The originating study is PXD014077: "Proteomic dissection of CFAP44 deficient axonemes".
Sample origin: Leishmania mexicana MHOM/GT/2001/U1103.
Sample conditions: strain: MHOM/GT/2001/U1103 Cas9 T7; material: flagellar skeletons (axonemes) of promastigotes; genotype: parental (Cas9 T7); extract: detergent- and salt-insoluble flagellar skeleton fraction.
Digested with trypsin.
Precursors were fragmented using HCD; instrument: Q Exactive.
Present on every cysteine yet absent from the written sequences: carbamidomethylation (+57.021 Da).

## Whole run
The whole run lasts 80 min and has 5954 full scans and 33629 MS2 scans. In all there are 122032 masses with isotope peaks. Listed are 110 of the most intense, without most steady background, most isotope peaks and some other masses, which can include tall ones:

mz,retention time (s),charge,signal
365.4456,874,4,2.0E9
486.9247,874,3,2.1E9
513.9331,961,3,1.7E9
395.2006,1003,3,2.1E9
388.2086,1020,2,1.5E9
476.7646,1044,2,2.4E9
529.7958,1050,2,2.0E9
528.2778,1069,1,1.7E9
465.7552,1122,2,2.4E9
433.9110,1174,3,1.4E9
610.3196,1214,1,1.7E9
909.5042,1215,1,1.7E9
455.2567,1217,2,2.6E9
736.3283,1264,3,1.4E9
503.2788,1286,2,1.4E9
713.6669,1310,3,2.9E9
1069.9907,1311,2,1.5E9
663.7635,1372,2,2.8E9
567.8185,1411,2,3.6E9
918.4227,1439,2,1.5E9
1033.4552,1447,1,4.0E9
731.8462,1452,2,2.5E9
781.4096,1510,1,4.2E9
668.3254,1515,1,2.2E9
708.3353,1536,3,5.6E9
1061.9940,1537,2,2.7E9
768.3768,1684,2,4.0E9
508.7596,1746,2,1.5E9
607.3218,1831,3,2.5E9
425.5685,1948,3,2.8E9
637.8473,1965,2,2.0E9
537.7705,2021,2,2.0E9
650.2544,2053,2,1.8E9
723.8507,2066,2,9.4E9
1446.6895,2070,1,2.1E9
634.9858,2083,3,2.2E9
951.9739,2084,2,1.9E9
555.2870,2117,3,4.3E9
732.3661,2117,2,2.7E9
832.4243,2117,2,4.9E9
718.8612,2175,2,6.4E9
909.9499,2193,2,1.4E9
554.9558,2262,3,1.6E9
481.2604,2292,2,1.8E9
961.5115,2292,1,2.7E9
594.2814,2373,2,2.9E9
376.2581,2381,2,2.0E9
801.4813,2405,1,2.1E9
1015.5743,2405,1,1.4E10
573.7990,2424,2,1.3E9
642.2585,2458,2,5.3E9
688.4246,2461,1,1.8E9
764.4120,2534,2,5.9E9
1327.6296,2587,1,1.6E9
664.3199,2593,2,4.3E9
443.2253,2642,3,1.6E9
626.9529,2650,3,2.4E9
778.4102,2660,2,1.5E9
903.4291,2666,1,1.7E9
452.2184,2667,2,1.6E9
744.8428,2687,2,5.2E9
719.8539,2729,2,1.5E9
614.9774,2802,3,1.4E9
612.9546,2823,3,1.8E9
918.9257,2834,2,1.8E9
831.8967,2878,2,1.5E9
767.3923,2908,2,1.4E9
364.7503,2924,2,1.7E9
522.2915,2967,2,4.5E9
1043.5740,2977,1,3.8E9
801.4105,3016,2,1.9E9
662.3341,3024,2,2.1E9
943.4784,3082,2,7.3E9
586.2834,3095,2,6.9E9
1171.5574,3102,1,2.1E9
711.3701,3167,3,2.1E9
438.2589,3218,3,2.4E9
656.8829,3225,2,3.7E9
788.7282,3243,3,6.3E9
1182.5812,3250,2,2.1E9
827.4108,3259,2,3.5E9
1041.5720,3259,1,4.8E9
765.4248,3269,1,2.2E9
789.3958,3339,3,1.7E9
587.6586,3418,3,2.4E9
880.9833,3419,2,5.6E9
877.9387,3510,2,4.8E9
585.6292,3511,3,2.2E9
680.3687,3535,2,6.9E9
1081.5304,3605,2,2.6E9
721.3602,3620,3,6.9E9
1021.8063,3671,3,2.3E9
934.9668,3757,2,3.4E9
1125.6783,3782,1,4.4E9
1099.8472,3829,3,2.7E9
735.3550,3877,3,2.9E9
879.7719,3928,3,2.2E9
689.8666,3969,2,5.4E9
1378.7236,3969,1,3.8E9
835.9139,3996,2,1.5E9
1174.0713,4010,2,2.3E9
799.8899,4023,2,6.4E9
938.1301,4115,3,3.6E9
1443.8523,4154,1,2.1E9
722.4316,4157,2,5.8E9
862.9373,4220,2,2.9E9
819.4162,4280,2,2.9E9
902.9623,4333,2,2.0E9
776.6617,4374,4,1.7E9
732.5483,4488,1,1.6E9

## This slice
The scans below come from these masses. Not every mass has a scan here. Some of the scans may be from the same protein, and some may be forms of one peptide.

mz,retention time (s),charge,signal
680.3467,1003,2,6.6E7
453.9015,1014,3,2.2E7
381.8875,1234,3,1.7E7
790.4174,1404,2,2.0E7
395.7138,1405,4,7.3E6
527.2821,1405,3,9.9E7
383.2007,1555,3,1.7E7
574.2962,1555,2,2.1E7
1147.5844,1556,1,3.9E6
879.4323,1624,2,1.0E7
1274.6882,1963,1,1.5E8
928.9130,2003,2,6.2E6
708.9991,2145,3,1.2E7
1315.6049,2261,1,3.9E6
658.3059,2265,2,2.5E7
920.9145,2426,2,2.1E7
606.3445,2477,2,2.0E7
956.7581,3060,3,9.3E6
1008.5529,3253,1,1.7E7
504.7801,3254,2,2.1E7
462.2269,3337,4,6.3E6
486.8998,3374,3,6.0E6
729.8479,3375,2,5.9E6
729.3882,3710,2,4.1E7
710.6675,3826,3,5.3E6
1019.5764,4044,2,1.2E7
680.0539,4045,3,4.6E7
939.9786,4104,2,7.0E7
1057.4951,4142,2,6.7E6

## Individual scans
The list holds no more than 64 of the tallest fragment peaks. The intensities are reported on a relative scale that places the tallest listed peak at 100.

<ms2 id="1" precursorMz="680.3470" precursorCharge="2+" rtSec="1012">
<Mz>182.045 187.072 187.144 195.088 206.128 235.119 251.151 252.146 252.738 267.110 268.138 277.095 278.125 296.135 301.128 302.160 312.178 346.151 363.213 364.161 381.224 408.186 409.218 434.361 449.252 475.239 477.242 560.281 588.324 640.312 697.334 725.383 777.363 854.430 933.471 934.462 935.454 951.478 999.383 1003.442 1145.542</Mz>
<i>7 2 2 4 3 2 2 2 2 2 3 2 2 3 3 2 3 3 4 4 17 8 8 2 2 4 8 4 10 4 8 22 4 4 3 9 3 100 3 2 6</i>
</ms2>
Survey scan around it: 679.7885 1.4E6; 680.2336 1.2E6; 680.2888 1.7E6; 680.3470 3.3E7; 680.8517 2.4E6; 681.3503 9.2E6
Peak identities:
951.48,y_7
725.38,y_5
381.22,a_4
588.32,y_4
934.46,y_7-NH3
409.22,b_4
477.24,internal-PEHL
1145.54,y_9
475.24,y_3
854.43,y_6
195.09,internal-GH
364.16,internal-HPE
640.31,internal-PEHLY
777.36,internal-PEHLYH
312.18,y_2
296.14,internal-TGH
301.13,internal-YH
933.47,y_7-H2O
346.15,internal-HPE-H2O
267.11,internal-EH
278.13,internal-TGH-H2O
251.15,internal-HL
235.12,internal-HP
187.14,a_2
Best hit: LTGHPEHLYHR (confident)
Source protein: Cytochrome c oxidase subunit 10 (LMXM_23_0370, E9AW41)

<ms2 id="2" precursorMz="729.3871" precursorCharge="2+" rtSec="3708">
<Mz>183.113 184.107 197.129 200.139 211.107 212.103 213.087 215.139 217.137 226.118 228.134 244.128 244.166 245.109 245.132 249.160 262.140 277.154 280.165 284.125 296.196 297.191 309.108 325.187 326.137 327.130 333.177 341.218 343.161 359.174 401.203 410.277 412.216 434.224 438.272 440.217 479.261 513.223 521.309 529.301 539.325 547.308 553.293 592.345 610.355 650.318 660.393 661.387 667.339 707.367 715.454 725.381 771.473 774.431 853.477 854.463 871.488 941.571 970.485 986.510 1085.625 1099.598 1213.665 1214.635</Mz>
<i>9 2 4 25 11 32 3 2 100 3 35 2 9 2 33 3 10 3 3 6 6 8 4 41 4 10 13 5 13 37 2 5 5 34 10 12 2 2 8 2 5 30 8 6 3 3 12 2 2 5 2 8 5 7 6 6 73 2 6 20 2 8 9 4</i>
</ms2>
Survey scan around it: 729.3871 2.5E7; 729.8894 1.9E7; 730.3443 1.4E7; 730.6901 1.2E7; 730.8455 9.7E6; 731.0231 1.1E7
Peak identities:
217.14,a_2
871.49,y_8
325.19,internal-PNI
359.17,b_3
228.13,internal-LN
434.22,y_4
245.13,b_2
212.10,internal-PN
547.31,y_5
200.14,internal-LN-CO
986.51,y_9
343.16,internal-NLD
333.18,y_3
440.22,internal-NLDP
660.39,y_6
262.14,y_2
327.13,internal-DPN
438.27,internal-PNIL
1099.60,y_10
774.43,y_7
854.46,y_8-NH3
853.48,y_8-H2O
341.22,internal-LNL
197.13,internal-LT-H2O
213.09,internal-DP
610.36,internal-PNILTA
401.20,internal-LTAD
215.14,internal-LT
244.13,y_2-H2O
184.11,internal-PN-CO
529.30,y_5-H2O
Best hit: MLNLDPNILTADK (confident)
Source protein: Plasma membrane ATPase (LMXM_18_1520, E9ART6)

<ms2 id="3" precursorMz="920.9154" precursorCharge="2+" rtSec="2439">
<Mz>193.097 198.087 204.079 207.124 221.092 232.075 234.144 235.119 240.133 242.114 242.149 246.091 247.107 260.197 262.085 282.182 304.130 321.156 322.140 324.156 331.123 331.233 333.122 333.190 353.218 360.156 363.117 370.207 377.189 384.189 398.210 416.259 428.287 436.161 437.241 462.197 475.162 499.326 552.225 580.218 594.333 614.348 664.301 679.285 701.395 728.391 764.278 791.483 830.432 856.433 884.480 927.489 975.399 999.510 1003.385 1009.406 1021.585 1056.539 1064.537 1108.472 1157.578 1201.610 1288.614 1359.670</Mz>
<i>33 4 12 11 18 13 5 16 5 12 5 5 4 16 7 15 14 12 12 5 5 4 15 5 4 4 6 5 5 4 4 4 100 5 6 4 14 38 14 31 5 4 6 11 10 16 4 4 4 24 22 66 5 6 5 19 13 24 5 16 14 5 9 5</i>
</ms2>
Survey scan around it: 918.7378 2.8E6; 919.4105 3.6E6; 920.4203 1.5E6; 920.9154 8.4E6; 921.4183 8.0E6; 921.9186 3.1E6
Peak identities:
428.29,y_4
499.33,y_5
193.10,a_2
1056.54,y_11
884.48,y_9
221.09,b_2
260.20,y_2
728.39,y_7
333.12,internal-TCA
282.18,internal-PAL
1157.58,y_12
304.13,b_3-H2O
232.08,internal-CA
204.08,internal-CA-CO
322.14,b_3
1288.61,y_13
262.09,internal-TC
999.51,y_10
363.12,internal-CAM
331.12,internal-TGDG
1359.67,y_14
240.13,internal-APA
614.35,y_6
353.22,internal-APAL
331.23,y_3
Best hit: GYTCAMTGDGVNDAPALK (confident)
Source protein: Plasma membrane ATPase (LMXM_18_1520, E9ART6)

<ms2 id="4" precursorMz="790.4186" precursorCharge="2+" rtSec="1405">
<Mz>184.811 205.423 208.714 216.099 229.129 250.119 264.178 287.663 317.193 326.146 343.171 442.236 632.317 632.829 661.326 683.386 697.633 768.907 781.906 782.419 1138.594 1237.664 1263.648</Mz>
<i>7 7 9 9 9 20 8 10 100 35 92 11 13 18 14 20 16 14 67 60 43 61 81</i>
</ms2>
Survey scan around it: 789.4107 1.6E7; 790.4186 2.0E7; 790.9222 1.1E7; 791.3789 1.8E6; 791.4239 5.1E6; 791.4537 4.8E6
Peak identities:
317.19,y_3
343.17,b_3
1263.65,b_13
781.91,prec-NH3++
1237.66,y_13
1138.59,y_12
326.15,b_3-NH3
683.39,b_7
661.33,y_7
632.32,b_13++
442.24,b_4
229.13,y_2-NH3
Best hit: RADVGIAVHGATDAAR (fairly confident)
Source protein: Plasma membrane ATPase (LMXM_18_1520, E9ART6)

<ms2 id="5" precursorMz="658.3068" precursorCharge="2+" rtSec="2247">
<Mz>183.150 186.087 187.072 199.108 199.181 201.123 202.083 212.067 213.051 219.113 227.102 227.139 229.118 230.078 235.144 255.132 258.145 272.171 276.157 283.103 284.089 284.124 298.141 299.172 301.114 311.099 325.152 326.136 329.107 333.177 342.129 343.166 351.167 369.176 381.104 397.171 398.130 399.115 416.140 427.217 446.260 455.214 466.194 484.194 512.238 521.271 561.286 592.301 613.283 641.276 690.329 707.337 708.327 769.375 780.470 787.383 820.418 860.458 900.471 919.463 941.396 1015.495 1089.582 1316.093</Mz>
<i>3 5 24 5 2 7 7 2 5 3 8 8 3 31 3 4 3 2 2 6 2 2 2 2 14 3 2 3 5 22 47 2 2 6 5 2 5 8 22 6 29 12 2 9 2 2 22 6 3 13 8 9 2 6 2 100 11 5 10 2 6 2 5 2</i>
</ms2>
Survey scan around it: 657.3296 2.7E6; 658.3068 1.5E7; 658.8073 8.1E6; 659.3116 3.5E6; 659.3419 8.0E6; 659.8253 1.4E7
Peak identities:
787.38,y_7
342.13,internal-PED
230.08,internal-ND
446.26,y_4
187.07,b_2
333.18,y_3
416.14,b_4
561.29,y_5
301.11,b_3
641.28,internal-PEDLGE
455.21,internal-DLPE
900.47,y_8
690.33,y_6
227.10,internal-PE
399.12,b_4-NH3
201.12,internal-DL-CO
202.08,internal-ND-CO
769.38,y_7-H2O
283.10,b_3-H2O
199.11,internal-PE-CO
186.09,internal-AN
398.13,b_4-H2O
258.15,y_2-H2O
229.12,internal-DL
1015.50,y_9
512.24,internal-PEDLG
284.09,b_3-NH3
276.16,y_2
Best hit: DANDLPEDLGEK (confident)
Source protein: Plasma membrane ATPase (LMXM_18_1520, E9ART6)

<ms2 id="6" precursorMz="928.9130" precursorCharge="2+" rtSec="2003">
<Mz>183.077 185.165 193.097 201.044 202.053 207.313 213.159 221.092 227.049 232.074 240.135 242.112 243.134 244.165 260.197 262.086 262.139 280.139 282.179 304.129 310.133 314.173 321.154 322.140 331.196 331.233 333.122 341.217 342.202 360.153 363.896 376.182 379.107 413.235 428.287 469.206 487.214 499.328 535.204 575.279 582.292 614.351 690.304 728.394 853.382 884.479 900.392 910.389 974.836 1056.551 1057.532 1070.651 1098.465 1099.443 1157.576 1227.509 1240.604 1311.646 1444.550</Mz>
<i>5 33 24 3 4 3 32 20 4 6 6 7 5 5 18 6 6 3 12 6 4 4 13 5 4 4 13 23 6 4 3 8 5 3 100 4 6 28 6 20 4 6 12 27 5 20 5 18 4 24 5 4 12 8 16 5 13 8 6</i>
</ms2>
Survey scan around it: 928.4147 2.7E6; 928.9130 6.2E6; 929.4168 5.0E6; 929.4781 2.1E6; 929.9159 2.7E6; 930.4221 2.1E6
Relative to scan 3, the neutral mass is about 16.00 Da heavier. Shared peaks include scan 3's y_2, y_3, y_4, y_5, y_6, y_7, y_9 and y_12.
Peak identities:
428.29,y_4
499.33,y_5
728.39,y_7
193.10,a_2
884.48,y_9
221.09,b_2
260.20,y_2
1157.58,y_12
333.12,internal-TCA
282.18,internal-PAL
1311.65,y_14-CH4SO
304.13,b_3-H2O
232.07,internal-CA
614.35,y_6
262.09,internal-TC
240.14,internal-APA
535.20,b_5-H2O
322.14,b_3
900.39,y_17++
331.23,y_3
Best hit: GYTCAM[Oxidation]TGDGVNDAPALK (confident)
Source protein: Plasma membrane ATPase (LMXM_18_1520, E9ART6)
Probably mixed in: VLEASEEGMGYDAQNDK [z=2] - b_2 213.16, y_2 262.14, b_3 342.20, y_3 376.18, y_5 575.28, y_6 690.30, y_8 910.39

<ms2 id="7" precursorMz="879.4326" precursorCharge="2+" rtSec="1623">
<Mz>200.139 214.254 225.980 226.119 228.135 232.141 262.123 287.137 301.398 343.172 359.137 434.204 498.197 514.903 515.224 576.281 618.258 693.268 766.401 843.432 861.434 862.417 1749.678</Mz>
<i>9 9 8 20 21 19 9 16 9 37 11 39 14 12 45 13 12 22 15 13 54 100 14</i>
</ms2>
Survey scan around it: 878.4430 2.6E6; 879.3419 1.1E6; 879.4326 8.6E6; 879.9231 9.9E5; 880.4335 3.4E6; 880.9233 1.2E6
Peak identities: no ion series assigned
Best hit: none found

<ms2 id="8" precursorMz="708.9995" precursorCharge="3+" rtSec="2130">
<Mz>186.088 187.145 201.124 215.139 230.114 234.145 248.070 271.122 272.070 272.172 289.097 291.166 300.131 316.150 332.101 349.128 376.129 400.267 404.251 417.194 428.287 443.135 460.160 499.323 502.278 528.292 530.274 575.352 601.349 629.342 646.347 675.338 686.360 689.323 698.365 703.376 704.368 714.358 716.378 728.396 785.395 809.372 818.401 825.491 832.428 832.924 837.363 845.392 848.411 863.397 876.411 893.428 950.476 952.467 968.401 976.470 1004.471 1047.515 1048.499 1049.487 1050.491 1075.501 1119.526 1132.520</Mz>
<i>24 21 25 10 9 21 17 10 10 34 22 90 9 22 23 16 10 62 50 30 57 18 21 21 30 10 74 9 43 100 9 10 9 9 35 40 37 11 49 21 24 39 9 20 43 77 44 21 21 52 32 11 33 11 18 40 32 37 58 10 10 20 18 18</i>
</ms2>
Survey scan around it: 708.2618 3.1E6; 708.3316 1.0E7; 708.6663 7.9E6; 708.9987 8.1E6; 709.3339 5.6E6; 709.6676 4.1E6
Against scan 3, the neutral mass is about 284.16 Da heavier. Recurring here: that scan's y_4, y_5 and y_7.
Peak identities:
428.29,y_4
837.36,b_7
809.37,a_7
728.40,y_7
499.32,y_5
968.40,b_8
Best hit: QRGYTCAMTGDGVNDAPALK (fairly confident)
Source protein: Plasma membrane ATPase (LMXM_18_1520, E9ART6)
Probably mixed in: MREIVSCQAGQCGNQIGSK [z=3] - y_2 234.15, y_3 291.17, y_4 404.25, b_3 417.19, b_4 530.27, b_5 629.34, y_6 646.35, y_7 703.38, b_6 716.38, y_8 863.40, b_7 876.41, b_8 1004.47, b_9 1075.50, y_11 1119.53, b_10 1132.52

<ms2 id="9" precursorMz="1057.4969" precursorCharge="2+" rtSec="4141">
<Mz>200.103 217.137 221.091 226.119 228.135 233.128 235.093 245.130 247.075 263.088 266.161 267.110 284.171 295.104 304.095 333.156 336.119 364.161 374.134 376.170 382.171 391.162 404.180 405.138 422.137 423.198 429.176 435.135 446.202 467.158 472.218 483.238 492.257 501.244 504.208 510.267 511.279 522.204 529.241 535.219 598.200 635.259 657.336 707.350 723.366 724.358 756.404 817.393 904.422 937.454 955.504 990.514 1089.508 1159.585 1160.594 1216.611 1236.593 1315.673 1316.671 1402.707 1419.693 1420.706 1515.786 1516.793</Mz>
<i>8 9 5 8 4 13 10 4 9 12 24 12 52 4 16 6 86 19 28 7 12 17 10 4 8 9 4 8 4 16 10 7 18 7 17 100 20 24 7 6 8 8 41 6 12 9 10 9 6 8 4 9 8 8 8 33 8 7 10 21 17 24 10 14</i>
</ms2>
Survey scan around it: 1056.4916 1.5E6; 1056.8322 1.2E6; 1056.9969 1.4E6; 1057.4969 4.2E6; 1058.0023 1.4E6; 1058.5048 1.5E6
Peak identities:
510.27,y_4
336.12,b_3
284.17,y_2
657.34,y_5
1216.61,y_11
266.16,y_2-H2O
1402.71,y_13
364.16,internal-PEH
492.26,y_4-H2O
304.10,internal-GDM
467.16,b_4
1516.79,y_14 M+1
263.09,internal-MM
267.11,internal-EH
1515.79,y_14
756.40,y_6
235.09,internal-MM-CO
1316.67,y_12 M+1
217.14,internal-ML-CO
247.08,internal-DM
1160.59,y_10 M+1
435.14,internal-GDMM
598.20,b_5
1159.59,y_10
200.10,internal-AQ
1315.67,y_12
376.17,internal-MML
333.16,internal-GGFA
221.09,b_2
228.14,internal-QV
955.50,y_8
245.13,internal-ML
Best hit: YGDMMLSVGGFAQVFPEHK isolated at M+1 (confident)
Source protein: Plasma membrane ATPase (LMXM_18_1520, E9ART6)

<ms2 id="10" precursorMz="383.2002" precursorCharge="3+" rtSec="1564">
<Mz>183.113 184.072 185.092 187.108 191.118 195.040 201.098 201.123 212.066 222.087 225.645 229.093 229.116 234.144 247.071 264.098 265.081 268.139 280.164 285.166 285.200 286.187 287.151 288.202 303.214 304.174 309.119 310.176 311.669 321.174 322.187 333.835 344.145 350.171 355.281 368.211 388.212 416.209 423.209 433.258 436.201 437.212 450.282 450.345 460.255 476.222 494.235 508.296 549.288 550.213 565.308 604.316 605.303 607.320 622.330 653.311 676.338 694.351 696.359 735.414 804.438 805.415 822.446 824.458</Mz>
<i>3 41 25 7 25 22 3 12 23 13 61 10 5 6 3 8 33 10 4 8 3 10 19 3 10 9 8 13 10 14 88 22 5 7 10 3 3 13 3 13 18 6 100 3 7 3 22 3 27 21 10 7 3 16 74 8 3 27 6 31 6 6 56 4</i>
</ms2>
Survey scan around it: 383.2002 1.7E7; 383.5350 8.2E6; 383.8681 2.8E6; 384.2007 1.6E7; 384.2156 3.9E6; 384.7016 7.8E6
Peak identities:
450.28,y_3
622.33,y_5
225.65,y_3++
822.45,y_7
735.41,y_6
185.09,internal-PS
212.07,b_2-NH3
433.26,y_3-NH3
201.12,internal-SI
565.31,y_4
286.19,y_2-NH3
229.09,b_2
311.67,y_5++
303.21,y_2
304.17,internal-FR
309.12,b_3-NH3
460.26,y_8++
604.32,y_5-H2O
805.42,y_7-NH3
804.44,y_7-H2O
476.22,internal-GDFR
605.30,y_5-NH3
201.10,a_2
183.11,internal-SI-H2O
368.21,y_6++
Best hit: NNPSIGDFRK (confident)
Source protein: Cytochrome c oxidase subunit 10 (LMXM_23_0370, E9AW41)

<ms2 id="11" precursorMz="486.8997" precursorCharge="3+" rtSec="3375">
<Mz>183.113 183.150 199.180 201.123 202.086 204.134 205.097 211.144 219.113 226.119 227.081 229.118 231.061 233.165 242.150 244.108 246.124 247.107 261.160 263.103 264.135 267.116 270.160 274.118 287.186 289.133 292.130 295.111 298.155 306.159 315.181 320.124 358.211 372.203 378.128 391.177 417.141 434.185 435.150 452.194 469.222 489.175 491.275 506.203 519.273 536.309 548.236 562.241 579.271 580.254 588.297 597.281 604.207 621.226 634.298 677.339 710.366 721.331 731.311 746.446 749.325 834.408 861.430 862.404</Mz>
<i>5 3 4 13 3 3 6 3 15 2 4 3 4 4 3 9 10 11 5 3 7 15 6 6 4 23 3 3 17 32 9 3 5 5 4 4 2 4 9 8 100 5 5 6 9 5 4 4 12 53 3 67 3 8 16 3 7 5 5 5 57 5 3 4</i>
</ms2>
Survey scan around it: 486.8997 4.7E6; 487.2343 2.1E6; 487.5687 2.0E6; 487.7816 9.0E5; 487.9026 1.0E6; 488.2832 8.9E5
Peak identities:
469.22,y_3
597.28,y_4
749.33,b_6
580.25,y_4-NH3
306.16,y_2
289.13,y_2-NH3
298.16,b_2-NH3
634.30,b_5
267.12,internal-YM-CO
201.12,internal-DL-CO
579.27,y_4-H2O
315.18,b_2
435.15,internal-GFDD
519.27,b_4
244.11,internal-WG
452.19,y_3-NH3
264.14,internal-QY-CO
710.37,y_5
506.20,internal-WGFD
205.10,internal-GF
372.20,b_3
721.33,a_6
731.31,b_6-H2O
491.28,a_4
391.18,internal-WGF
231.06,internal-DD
862.40,b_7
378.13,internal-FDD
287.19,a_2
295.11,internal-YM
292.13,internal-QY
320.12,internal-GFD
263.10,internal-FD
229.12,internal-DL
242.15,internal-LQ
Best hit: KWGFDDLQYMR (confident)
Source protein: Cytochrome c oxidase subunit 10 (LMXM_23_0370, E9AW41)

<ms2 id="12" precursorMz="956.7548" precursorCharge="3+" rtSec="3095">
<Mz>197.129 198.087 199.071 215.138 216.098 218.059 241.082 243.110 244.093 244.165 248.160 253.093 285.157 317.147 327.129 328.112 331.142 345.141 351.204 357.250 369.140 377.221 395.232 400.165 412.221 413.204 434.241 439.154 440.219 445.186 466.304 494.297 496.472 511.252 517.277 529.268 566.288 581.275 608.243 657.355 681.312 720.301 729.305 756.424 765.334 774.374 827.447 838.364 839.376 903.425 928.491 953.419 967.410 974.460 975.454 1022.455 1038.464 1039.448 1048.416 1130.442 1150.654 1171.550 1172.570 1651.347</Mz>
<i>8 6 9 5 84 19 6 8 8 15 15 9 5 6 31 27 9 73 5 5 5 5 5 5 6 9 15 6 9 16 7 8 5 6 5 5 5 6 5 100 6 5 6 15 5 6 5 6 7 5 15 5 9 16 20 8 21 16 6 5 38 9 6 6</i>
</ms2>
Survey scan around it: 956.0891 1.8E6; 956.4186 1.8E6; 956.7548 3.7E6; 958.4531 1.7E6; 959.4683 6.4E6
Peak identities: no ion series assigned
Best hit: not identified

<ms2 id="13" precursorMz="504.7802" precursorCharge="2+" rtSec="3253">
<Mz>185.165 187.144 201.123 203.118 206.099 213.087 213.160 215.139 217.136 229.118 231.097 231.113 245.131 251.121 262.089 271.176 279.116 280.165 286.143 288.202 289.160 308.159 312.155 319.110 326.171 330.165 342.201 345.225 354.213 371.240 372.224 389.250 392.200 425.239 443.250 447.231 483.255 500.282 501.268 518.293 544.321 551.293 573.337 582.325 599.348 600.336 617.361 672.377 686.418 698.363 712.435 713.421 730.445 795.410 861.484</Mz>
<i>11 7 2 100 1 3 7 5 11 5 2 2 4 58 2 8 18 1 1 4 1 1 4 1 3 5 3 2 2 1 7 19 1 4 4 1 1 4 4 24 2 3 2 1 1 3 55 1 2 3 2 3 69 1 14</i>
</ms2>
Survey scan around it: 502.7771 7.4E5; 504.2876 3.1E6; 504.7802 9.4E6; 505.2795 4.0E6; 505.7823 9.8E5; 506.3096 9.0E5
Peak identities:
730.45,y_6
251.12,a_2
617.36,y_5
518.29,y_4
389.25,y_3
279.12,b_2
861.48,y_7
217.14,internal-MI-CO
185.17,internal-IV-CO
271.18,y_2-NH3
213.16,internal-IV
187.14,internal-TL-CO
372.22,y_3-NH3
229.12,internal-VE
330.17,internal-VET
215.14,internal-TL
288.20,y_2
245.13,internal-MI
312.16,internal-VET-H2O
501.27,y_4-NH3
443.25,internal-IVET
500.28,y_4-H2O
213.09,internal-ET-H2O
342.20,internal-IVE
600.34,y_5-NH3
713.42,y_6-NH3
712.44,y_6-H2O
201.12,internal-VE-CO
231.10,internal-ET
599.35,y_5-H2O
392.20,b_3
371.24,y_3-H2O
Best hit: FMIVETLR (confident)
Source protein: Plasma membrane ATPase (LMXM_18_1520, E9ART6)

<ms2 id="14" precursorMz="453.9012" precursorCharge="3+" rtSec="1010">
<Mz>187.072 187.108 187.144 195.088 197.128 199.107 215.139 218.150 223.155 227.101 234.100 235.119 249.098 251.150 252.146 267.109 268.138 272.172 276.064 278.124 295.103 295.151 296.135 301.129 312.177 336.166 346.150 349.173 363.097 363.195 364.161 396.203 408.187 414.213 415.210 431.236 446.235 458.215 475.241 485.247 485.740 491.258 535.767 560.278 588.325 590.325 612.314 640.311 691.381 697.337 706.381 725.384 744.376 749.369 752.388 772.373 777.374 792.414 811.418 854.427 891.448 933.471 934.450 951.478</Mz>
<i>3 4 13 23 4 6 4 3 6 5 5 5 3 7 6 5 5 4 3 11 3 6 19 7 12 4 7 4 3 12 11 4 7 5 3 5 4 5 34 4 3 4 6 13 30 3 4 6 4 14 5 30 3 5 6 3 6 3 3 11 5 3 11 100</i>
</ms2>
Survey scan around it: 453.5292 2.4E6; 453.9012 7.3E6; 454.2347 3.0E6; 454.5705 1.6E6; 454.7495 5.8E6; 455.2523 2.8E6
The same neutral mass as scan 1, in a different charge state and at about the same time. Recurring here: scan 1's y_2, y_3, y_4, y_5, y_6 and y_7.
Peak identities:
951.48,y_7
475.24,y_3
588.33,y_4
725.38,y_5
195.09,internal-GH
296.14,internal-TGH
187.14,a_2
363.20,y_5++
312.18,y_2
854.43,y_6
364.16,internal-HPE
934.45,y_7-NH3
278.12,internal-TGH-H2O
346.15,internal-HPE-H2O
301.13,internal-YH
251.15,internal-HL
223.16,internal-HL-CO
199.11,internal-PE-CO
535.77,y_8-H2O++
640.31,internal-PEHLY
295.15,y_2-NH3
414.21,internal-HLY
458.22,y_3-NH3
267.11,internal-EH
235.12,internal-HP
227.10,internal-PE
215.14,b_2
197.13,b_2-H2O
249.10,internal-EH-H2O
933.47,y_7-H2O
744.38,a_7
772.37,b_7
Best hit: LTGHPEHLYHR (confident)
Source protein: Cytochrome c oxidase subunit 10 (LMXM_23_0370, E9AW41)

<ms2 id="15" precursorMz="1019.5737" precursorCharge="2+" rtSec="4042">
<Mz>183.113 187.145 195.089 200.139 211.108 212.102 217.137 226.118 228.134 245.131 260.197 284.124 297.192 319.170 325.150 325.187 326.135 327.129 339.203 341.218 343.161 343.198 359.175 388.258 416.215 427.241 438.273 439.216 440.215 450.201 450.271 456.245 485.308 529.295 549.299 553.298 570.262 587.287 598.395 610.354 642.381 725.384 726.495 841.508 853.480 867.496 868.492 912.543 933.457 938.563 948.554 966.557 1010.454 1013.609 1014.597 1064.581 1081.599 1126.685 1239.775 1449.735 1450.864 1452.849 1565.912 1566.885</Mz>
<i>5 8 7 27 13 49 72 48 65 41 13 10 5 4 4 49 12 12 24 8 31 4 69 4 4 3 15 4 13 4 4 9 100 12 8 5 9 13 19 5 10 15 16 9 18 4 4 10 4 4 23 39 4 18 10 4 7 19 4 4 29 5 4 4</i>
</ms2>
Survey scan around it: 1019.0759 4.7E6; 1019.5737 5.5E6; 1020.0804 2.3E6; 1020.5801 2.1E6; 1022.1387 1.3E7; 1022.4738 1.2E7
Peak identities:
485.31,y_4
217.14,a_2
359.18,b_3
228.13,internal-LN
325.19,internal-PNI
212.10,internal-PN
226.12,internal-PQ
245.13,b_2
343.16,internal-NLD
1450.86,y_13
200.14,internal-LN-CO
339.20,internal-LPQ
598.40,y_5
1126.69,y_10
1013.61,y_9
726.50,y_6
438.27,internal-PNIL
260.20,y_2
587.29,b_5
440.22,internal-NLDP
327.13,internal-DPN
912.54,y_8
570.26,b_5-NH3
841.51,y_7
456.25,internal-LNLD
341.22,internal-LNL
610.35,internal-PNILTA
1565.91,y_14
1239.78,y_11
416.22,internal-TADK
388.26,y_3
Best hit: MLNLDPNILTADKLPQIK isolated at M+1 (confident)
Source protein: Plasma membrane ATPase (LMXM_18_1520, E9ART6)

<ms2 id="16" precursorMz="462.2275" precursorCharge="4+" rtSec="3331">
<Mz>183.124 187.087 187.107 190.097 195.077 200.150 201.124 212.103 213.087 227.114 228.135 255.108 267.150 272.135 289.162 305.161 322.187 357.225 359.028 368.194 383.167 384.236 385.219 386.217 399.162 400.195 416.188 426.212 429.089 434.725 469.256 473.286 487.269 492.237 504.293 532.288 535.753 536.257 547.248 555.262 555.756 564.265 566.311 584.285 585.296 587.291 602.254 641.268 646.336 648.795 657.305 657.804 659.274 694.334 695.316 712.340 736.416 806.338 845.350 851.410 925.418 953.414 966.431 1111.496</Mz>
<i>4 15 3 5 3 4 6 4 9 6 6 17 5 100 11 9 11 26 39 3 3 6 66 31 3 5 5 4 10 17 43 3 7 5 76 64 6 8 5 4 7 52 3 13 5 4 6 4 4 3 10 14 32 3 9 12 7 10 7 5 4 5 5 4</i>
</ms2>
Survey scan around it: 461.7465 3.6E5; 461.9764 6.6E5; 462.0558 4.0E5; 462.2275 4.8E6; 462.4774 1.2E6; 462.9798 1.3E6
Peak identities:
272.14,b_2
504.29,a_4
385.22,b_3
532.29,b_4
564.27,y_9++
469.26,y_3
357.23,a_3
255.11,b_2-NH3
434.73,y_6++
657.80,y_10++ M+1
584.29,y_4
712.34,y_5
322.19,y_2
657.31,y_10++
305.16,y_2-NH3
695.32,y_5-NH3
536.26,y_8++ M+1
555.76,y_9-NH3++
535.75,y_8++
400.20,internal-DRQ
416.19,internal-GSDR
492.24,y_7++
851.41,y_6-NH3
555.26,y_9-H2O++
426.21,y_6-NH3++
648.80,y_10-NH3++
368.19,b_3-NH3
694.33,y_5-H2O
Best hit: RDLFWGSDRQDFFR isolated at M+1 (confident)
Source protein: Cytochrome c oxidase subunit 10 (LMXM_23_0370, E9AW41)

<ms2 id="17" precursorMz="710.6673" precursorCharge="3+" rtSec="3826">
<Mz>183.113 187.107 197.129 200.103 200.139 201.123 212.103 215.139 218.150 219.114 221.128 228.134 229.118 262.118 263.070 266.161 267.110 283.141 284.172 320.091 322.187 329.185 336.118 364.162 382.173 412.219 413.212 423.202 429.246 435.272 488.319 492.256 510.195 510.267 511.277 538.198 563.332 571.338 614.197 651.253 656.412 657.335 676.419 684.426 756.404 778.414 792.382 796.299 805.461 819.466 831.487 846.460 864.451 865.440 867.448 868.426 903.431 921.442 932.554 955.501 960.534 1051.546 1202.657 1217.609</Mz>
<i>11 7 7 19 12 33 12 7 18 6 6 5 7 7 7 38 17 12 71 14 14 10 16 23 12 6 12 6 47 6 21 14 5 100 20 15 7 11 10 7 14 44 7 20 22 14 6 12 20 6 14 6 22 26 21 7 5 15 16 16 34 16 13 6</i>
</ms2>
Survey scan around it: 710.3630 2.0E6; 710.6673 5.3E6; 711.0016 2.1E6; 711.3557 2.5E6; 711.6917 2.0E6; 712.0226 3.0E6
Peak identities:
510.27,y_4
284.17,y_2
657.34,y_5
266.16,y_2-H2O
364.16,internal-PEH
756.40,y_6
955.50,y_8
336.12,b_3
492.26,y_4-H2O
413.21,y_3
796.30,b_7-H2O
614.20,b_5
262.12,internal-GGF
Best hit: YGDMM[Oxidation]LSVGGFAQVFPEHK isolated at M+1 (tentative) or YGDM[Oxidation]MLSVGGFAQVFPEHK isolated at M+1 (doubtful)
Source protein: Plasma membrane ATPase (LMXM_18_1520, E9ART6)

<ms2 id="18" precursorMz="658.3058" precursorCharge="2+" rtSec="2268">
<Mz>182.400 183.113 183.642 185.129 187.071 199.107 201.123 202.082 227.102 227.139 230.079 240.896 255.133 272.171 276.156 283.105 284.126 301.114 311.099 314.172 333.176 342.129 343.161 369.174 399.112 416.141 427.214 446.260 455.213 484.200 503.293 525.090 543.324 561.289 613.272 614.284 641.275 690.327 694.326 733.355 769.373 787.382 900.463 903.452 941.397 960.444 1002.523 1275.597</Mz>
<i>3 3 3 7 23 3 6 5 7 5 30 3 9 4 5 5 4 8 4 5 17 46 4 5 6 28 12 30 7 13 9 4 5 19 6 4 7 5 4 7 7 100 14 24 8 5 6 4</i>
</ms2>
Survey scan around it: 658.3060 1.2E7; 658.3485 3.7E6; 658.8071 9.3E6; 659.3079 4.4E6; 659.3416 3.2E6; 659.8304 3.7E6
The same precursor as scan 5 and at about the same time. The peaks in common include scan 5's b_4, y_2, y_3, y_4, y_5, y_6, y_7 and y_8.
Peak identities:
787.38,y_7
342.13,internal-PED
446.26,y_4
230.08,internal-ND
416.14,b_4
187.07,b_2
561.29,y_5
333.18,y_3
900.46,y_8
301.11,b_3
769.37,y_7-H2O
227.10,internal-PE
455.21,internal-DLPE
641.28,internal-PEDLGE
399.11,b_4-NH3
283.11,b_3-H2O
276.16,y_2
202.08,internal-ND-CO
690.33,y_6
343.16,internal-NDL
199.11,internal-PE-CO
Best hit: DANDLPEDLGEK (confident)
Source protein: Plasma membrane ATPase (LMXM_18_1520, E9ART6)

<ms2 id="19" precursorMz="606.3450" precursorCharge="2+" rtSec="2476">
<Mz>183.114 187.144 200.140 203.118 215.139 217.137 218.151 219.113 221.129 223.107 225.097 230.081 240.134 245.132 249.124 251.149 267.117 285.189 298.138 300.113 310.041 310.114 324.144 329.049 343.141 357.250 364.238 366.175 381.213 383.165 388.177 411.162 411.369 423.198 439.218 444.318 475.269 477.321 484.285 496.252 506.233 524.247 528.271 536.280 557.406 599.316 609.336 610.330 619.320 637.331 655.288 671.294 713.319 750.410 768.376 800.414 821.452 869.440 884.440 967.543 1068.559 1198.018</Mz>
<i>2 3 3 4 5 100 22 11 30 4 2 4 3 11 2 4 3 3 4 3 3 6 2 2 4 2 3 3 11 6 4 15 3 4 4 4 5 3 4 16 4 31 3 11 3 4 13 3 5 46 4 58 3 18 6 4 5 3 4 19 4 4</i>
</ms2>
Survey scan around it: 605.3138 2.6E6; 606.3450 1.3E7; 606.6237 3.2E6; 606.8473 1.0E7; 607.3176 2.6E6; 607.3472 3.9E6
Peak identities:
217.14,a_2
218.15,y_2
967.54,y_9
411.16,internal-TGDH
245.13,b_2
768.38,b_7
310.11,internal-GDH
475.27,y_9-H2O++
655.29,b_6
484.29,y_9++
444.32,y_4
423.20,internal-GDHL
557.41,y_5
477.32,internal-HLLI
200.14,y_2-H2O
366.18,internal-DHL
364.24,internal-HLL
Best hit: MITGDHLLIAK (fairly confident)
Source protein: Plasma membrane ATPase (LMXM_18_1520, E9ART6)

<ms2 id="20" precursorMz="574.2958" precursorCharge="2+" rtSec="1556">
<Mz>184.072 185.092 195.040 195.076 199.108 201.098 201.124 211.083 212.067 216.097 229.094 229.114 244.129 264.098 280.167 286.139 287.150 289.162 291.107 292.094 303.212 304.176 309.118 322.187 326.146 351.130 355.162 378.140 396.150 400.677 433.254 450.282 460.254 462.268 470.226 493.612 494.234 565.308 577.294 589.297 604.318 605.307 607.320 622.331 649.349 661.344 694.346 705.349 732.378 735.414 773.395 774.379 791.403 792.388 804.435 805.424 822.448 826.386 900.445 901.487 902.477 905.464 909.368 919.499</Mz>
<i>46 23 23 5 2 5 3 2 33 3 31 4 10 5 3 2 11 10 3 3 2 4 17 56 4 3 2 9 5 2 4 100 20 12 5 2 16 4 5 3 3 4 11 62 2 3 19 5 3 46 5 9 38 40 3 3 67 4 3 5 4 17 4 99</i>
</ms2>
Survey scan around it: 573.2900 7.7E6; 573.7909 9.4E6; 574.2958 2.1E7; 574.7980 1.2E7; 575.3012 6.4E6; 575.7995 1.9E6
Same neutral mass as scan 10, at another charge and at about the same time. The peaks in common include scan 10's b_2, y_2, y_3, y_4, y_5, y_6, y_7 and y_8++.
Peak identities:
450.28,y_3
919.50,y_8
822.45,y_7
622.33,y_5
735.41,y_6
212.07,b_2-NH3
229.09,b_2
185.09,internal-PS
460.25,y_8++
309.12,b_3-NH3
396.15,b_4-NH3
201.10,a_2
901.49,y_8-H2O
470.23,internal-PSIGD
326.15,b_3
902.48,y_8-NH3
433.25,y_3-NH3
304.18,internal-FR
565.31,y_4
605.31,y_5-NH3
805.42,y_7-NH3
804.44,y_7-H2O
201.12,internal-SI
604.32,y_5-H2O
211.08,b_2-H2O
303.21,y_2
286.14,internal-IGD
Best hit: NNPSIGDFRK (confident)
Source protein: Cytochrome c oxidase subunit 10 (LMXM_23_0370, E9AW41)

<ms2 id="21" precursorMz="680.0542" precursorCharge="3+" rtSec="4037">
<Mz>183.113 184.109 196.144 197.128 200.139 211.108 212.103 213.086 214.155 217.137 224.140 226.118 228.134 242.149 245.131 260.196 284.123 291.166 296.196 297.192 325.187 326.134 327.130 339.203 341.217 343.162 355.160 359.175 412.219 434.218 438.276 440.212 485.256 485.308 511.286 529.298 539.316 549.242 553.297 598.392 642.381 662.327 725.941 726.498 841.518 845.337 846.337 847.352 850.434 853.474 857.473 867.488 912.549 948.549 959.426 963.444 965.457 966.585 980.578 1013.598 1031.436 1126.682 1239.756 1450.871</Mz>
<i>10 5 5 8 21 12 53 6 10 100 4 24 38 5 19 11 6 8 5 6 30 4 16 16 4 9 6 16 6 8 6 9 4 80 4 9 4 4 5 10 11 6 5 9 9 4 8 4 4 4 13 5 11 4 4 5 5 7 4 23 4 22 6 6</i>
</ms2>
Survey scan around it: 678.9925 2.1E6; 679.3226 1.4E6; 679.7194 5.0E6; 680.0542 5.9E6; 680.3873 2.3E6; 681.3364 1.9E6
Peak identities:
217.14,a_2
485.31,y_4
212.10,internal-PN
228.13,internal-LN
325.19,internal-PNI
226.12,internal-PQ
1013.60,y_9
1126.68,y_10
200.14,internal-LN-CO
245.13,b_2
359.18,b_3
327.13,internal-DPN
339.20,internal-LPQ
260.20,y_2
912.55,y_8
598.39,y_5
214.16,internal-QI-CO
343.16,internal-NLD
440.21,internal-NLDP
841.52,y_7
1450.87,y_13
213.09,internal-DP
1239.76,y_11
725.94,y_13++
242.15,internal-QI
184.11,internal-PN-CO
341.22,internal-LNL
539.32,internal-PNILT
Best hit: MLNLDPNILTADKLPQIK isolated at M+1 (confident)
Source protein: Plasma membrane ATPase (LMXM_18_1520, E9ART6)

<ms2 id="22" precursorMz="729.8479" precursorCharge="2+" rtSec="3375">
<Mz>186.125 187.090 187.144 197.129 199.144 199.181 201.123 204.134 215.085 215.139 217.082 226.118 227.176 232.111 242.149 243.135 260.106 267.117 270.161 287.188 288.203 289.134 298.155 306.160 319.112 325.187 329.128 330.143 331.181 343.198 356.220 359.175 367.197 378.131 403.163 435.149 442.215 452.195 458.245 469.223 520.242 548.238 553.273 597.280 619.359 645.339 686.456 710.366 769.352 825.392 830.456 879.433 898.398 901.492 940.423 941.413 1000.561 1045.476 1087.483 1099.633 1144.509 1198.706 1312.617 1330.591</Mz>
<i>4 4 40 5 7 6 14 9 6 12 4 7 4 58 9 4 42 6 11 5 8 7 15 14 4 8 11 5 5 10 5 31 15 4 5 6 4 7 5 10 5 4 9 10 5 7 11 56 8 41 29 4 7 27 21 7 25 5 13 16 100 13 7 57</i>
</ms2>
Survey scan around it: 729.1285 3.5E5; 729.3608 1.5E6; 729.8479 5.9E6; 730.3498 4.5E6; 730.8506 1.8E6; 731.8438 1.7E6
Same neutral mass as scan 11, in a different charge state and at about the same time. Recurring here: scan 11's y_2, y_3, y_4 and y_5.
Peak identities:
1144.51,y_9
1330.59,y_10
710.37,y_5
825.39,y_6
940.42,y_7
298.16,b_2-NH3
306.16,y_2
1087.48,y_8
597.28,y_4
469.22,y_3
452.20,y_3-NH3
289.13,y_2-NH3
435.15,internal-GFDD
520.24,internal-DLQY
287.19,a_2
378.13,internal-FDD
Best hit: KWGFDDLQYMR (confident)
Source protein: Cytochrome c oxidase subunit 10 (LMXM_23_0370, E9AW41)
Probably mixed in: CVVVVAPACIITR [z=2] - b_2 260.11, b_3 359.18, b_4 458.25, y_7 830.46, y_8 901.49, y_9 1000.56, y_10 1099.63, y_11 1198.71

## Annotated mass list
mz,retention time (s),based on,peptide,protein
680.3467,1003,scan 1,LTGHPEHLYHR,Cytochrome c oxidase subunit 10 (E9AW41)
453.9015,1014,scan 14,LTGHPEHLYHR,Cytochrome c oxidase subunit 10 (E9AW41)
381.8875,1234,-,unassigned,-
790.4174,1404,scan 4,RADVGIAVHGATDAAR,Plasma membrane ATPase (E9ART6)
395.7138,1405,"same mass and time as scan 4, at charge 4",RADVGIAVHGATDAAR,Plasma membrane ATPase (E9ART6)
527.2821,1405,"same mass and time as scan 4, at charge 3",RADVGIAVHGATDAAR,Plasma membrane ATPase (E9ART6)
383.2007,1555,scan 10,NNPSIGDFRK,Cytochrome c oxidase subunit 10 (E9AW41)
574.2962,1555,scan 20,NNPSIGDFRK,Cytochrome c oxidase subunit 10 (E9AW41)
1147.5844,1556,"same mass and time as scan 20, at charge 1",NNPSIGDFRK,Cytochrome c oxidase subunit 10 (E9AW41)
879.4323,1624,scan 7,unassigned,-
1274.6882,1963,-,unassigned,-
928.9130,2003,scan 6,GYTCAM[Oxidation]TGDGVNDAPALK,Plasma membrane ATPase (E9ART6)
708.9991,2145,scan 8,QRGYTCAMTGDGVNDAPALK,Plasma membrane ATPase (E9ART6)
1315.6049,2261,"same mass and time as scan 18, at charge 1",DANDLPEDLGEK,Plasma membrane ATPase (E9ART6)
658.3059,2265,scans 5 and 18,DANDLPEDLGEK,Plasma membrane ATPase (E9ART6)
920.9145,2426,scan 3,GYTCAMTGDGVNDAPALK,Plasma membrane ATPase (E9ART6)
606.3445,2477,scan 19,MITGDHLLIAK,Plasma membrane ATPase (E9ART6)
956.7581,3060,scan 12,unassigned,-
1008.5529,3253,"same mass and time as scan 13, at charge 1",FMIVETLR,Plasma membrane ATPase (E9ART6)
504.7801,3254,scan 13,FMIVETLR,Plasma membrane ATPase (E9ART6)
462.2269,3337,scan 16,RDLFWGSDRQDFFR isolated at M+1,Cytochrome c oxidase subunit 10 (E9AW41)
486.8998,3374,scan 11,KWGFDDLQYMR,Cytochrome c oxidase subunit 10 (E9AW41)
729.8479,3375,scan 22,KWGFDDLQYMR,Cytochrome c oxidase subunit 10 (E9AW41)
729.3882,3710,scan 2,MLNLDPNILTADK,Plasma membrane ATPase (E9ART6)
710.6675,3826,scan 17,YGDMM[Oxidation]LSVGGFAQVFPEHK isolated at M+1 (site uncertain),Plasma membrane ATPase (E9ART6)
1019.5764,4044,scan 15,MLNLDPNILTADKLPQIK isolated at M+1,Plasma membrane ATPase (E9ART6)
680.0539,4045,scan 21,MLNLDPNILTADKLPQIK isolated at M+1,Plasma membrane ATPase (E9ART6)
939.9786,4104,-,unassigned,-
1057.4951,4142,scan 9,YGDMMLSVGGFAQVFPEHK isolated at M+1,Plasma membrane ATPase (E9ART6)

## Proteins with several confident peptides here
- Scans 1, 10, 11, 14, 16, 20 and 22: 4 peptides of Cytochrome c oxidase subunit 10 (LMXM_23_0370, E9AW41). These scans cover residues 52-62, 71-80, 87-100 and 106-116 of its 118 residues.
- Scans 2, 3, 4, 5, 6, 8, 9, 13, 15, 17, 18, 19 and 21: 9 peptides of Plasma membrane ATPase (LMXM_18_1520, E9ART6). These scans cover residues 523-533 and 538-630 of its 974 residues.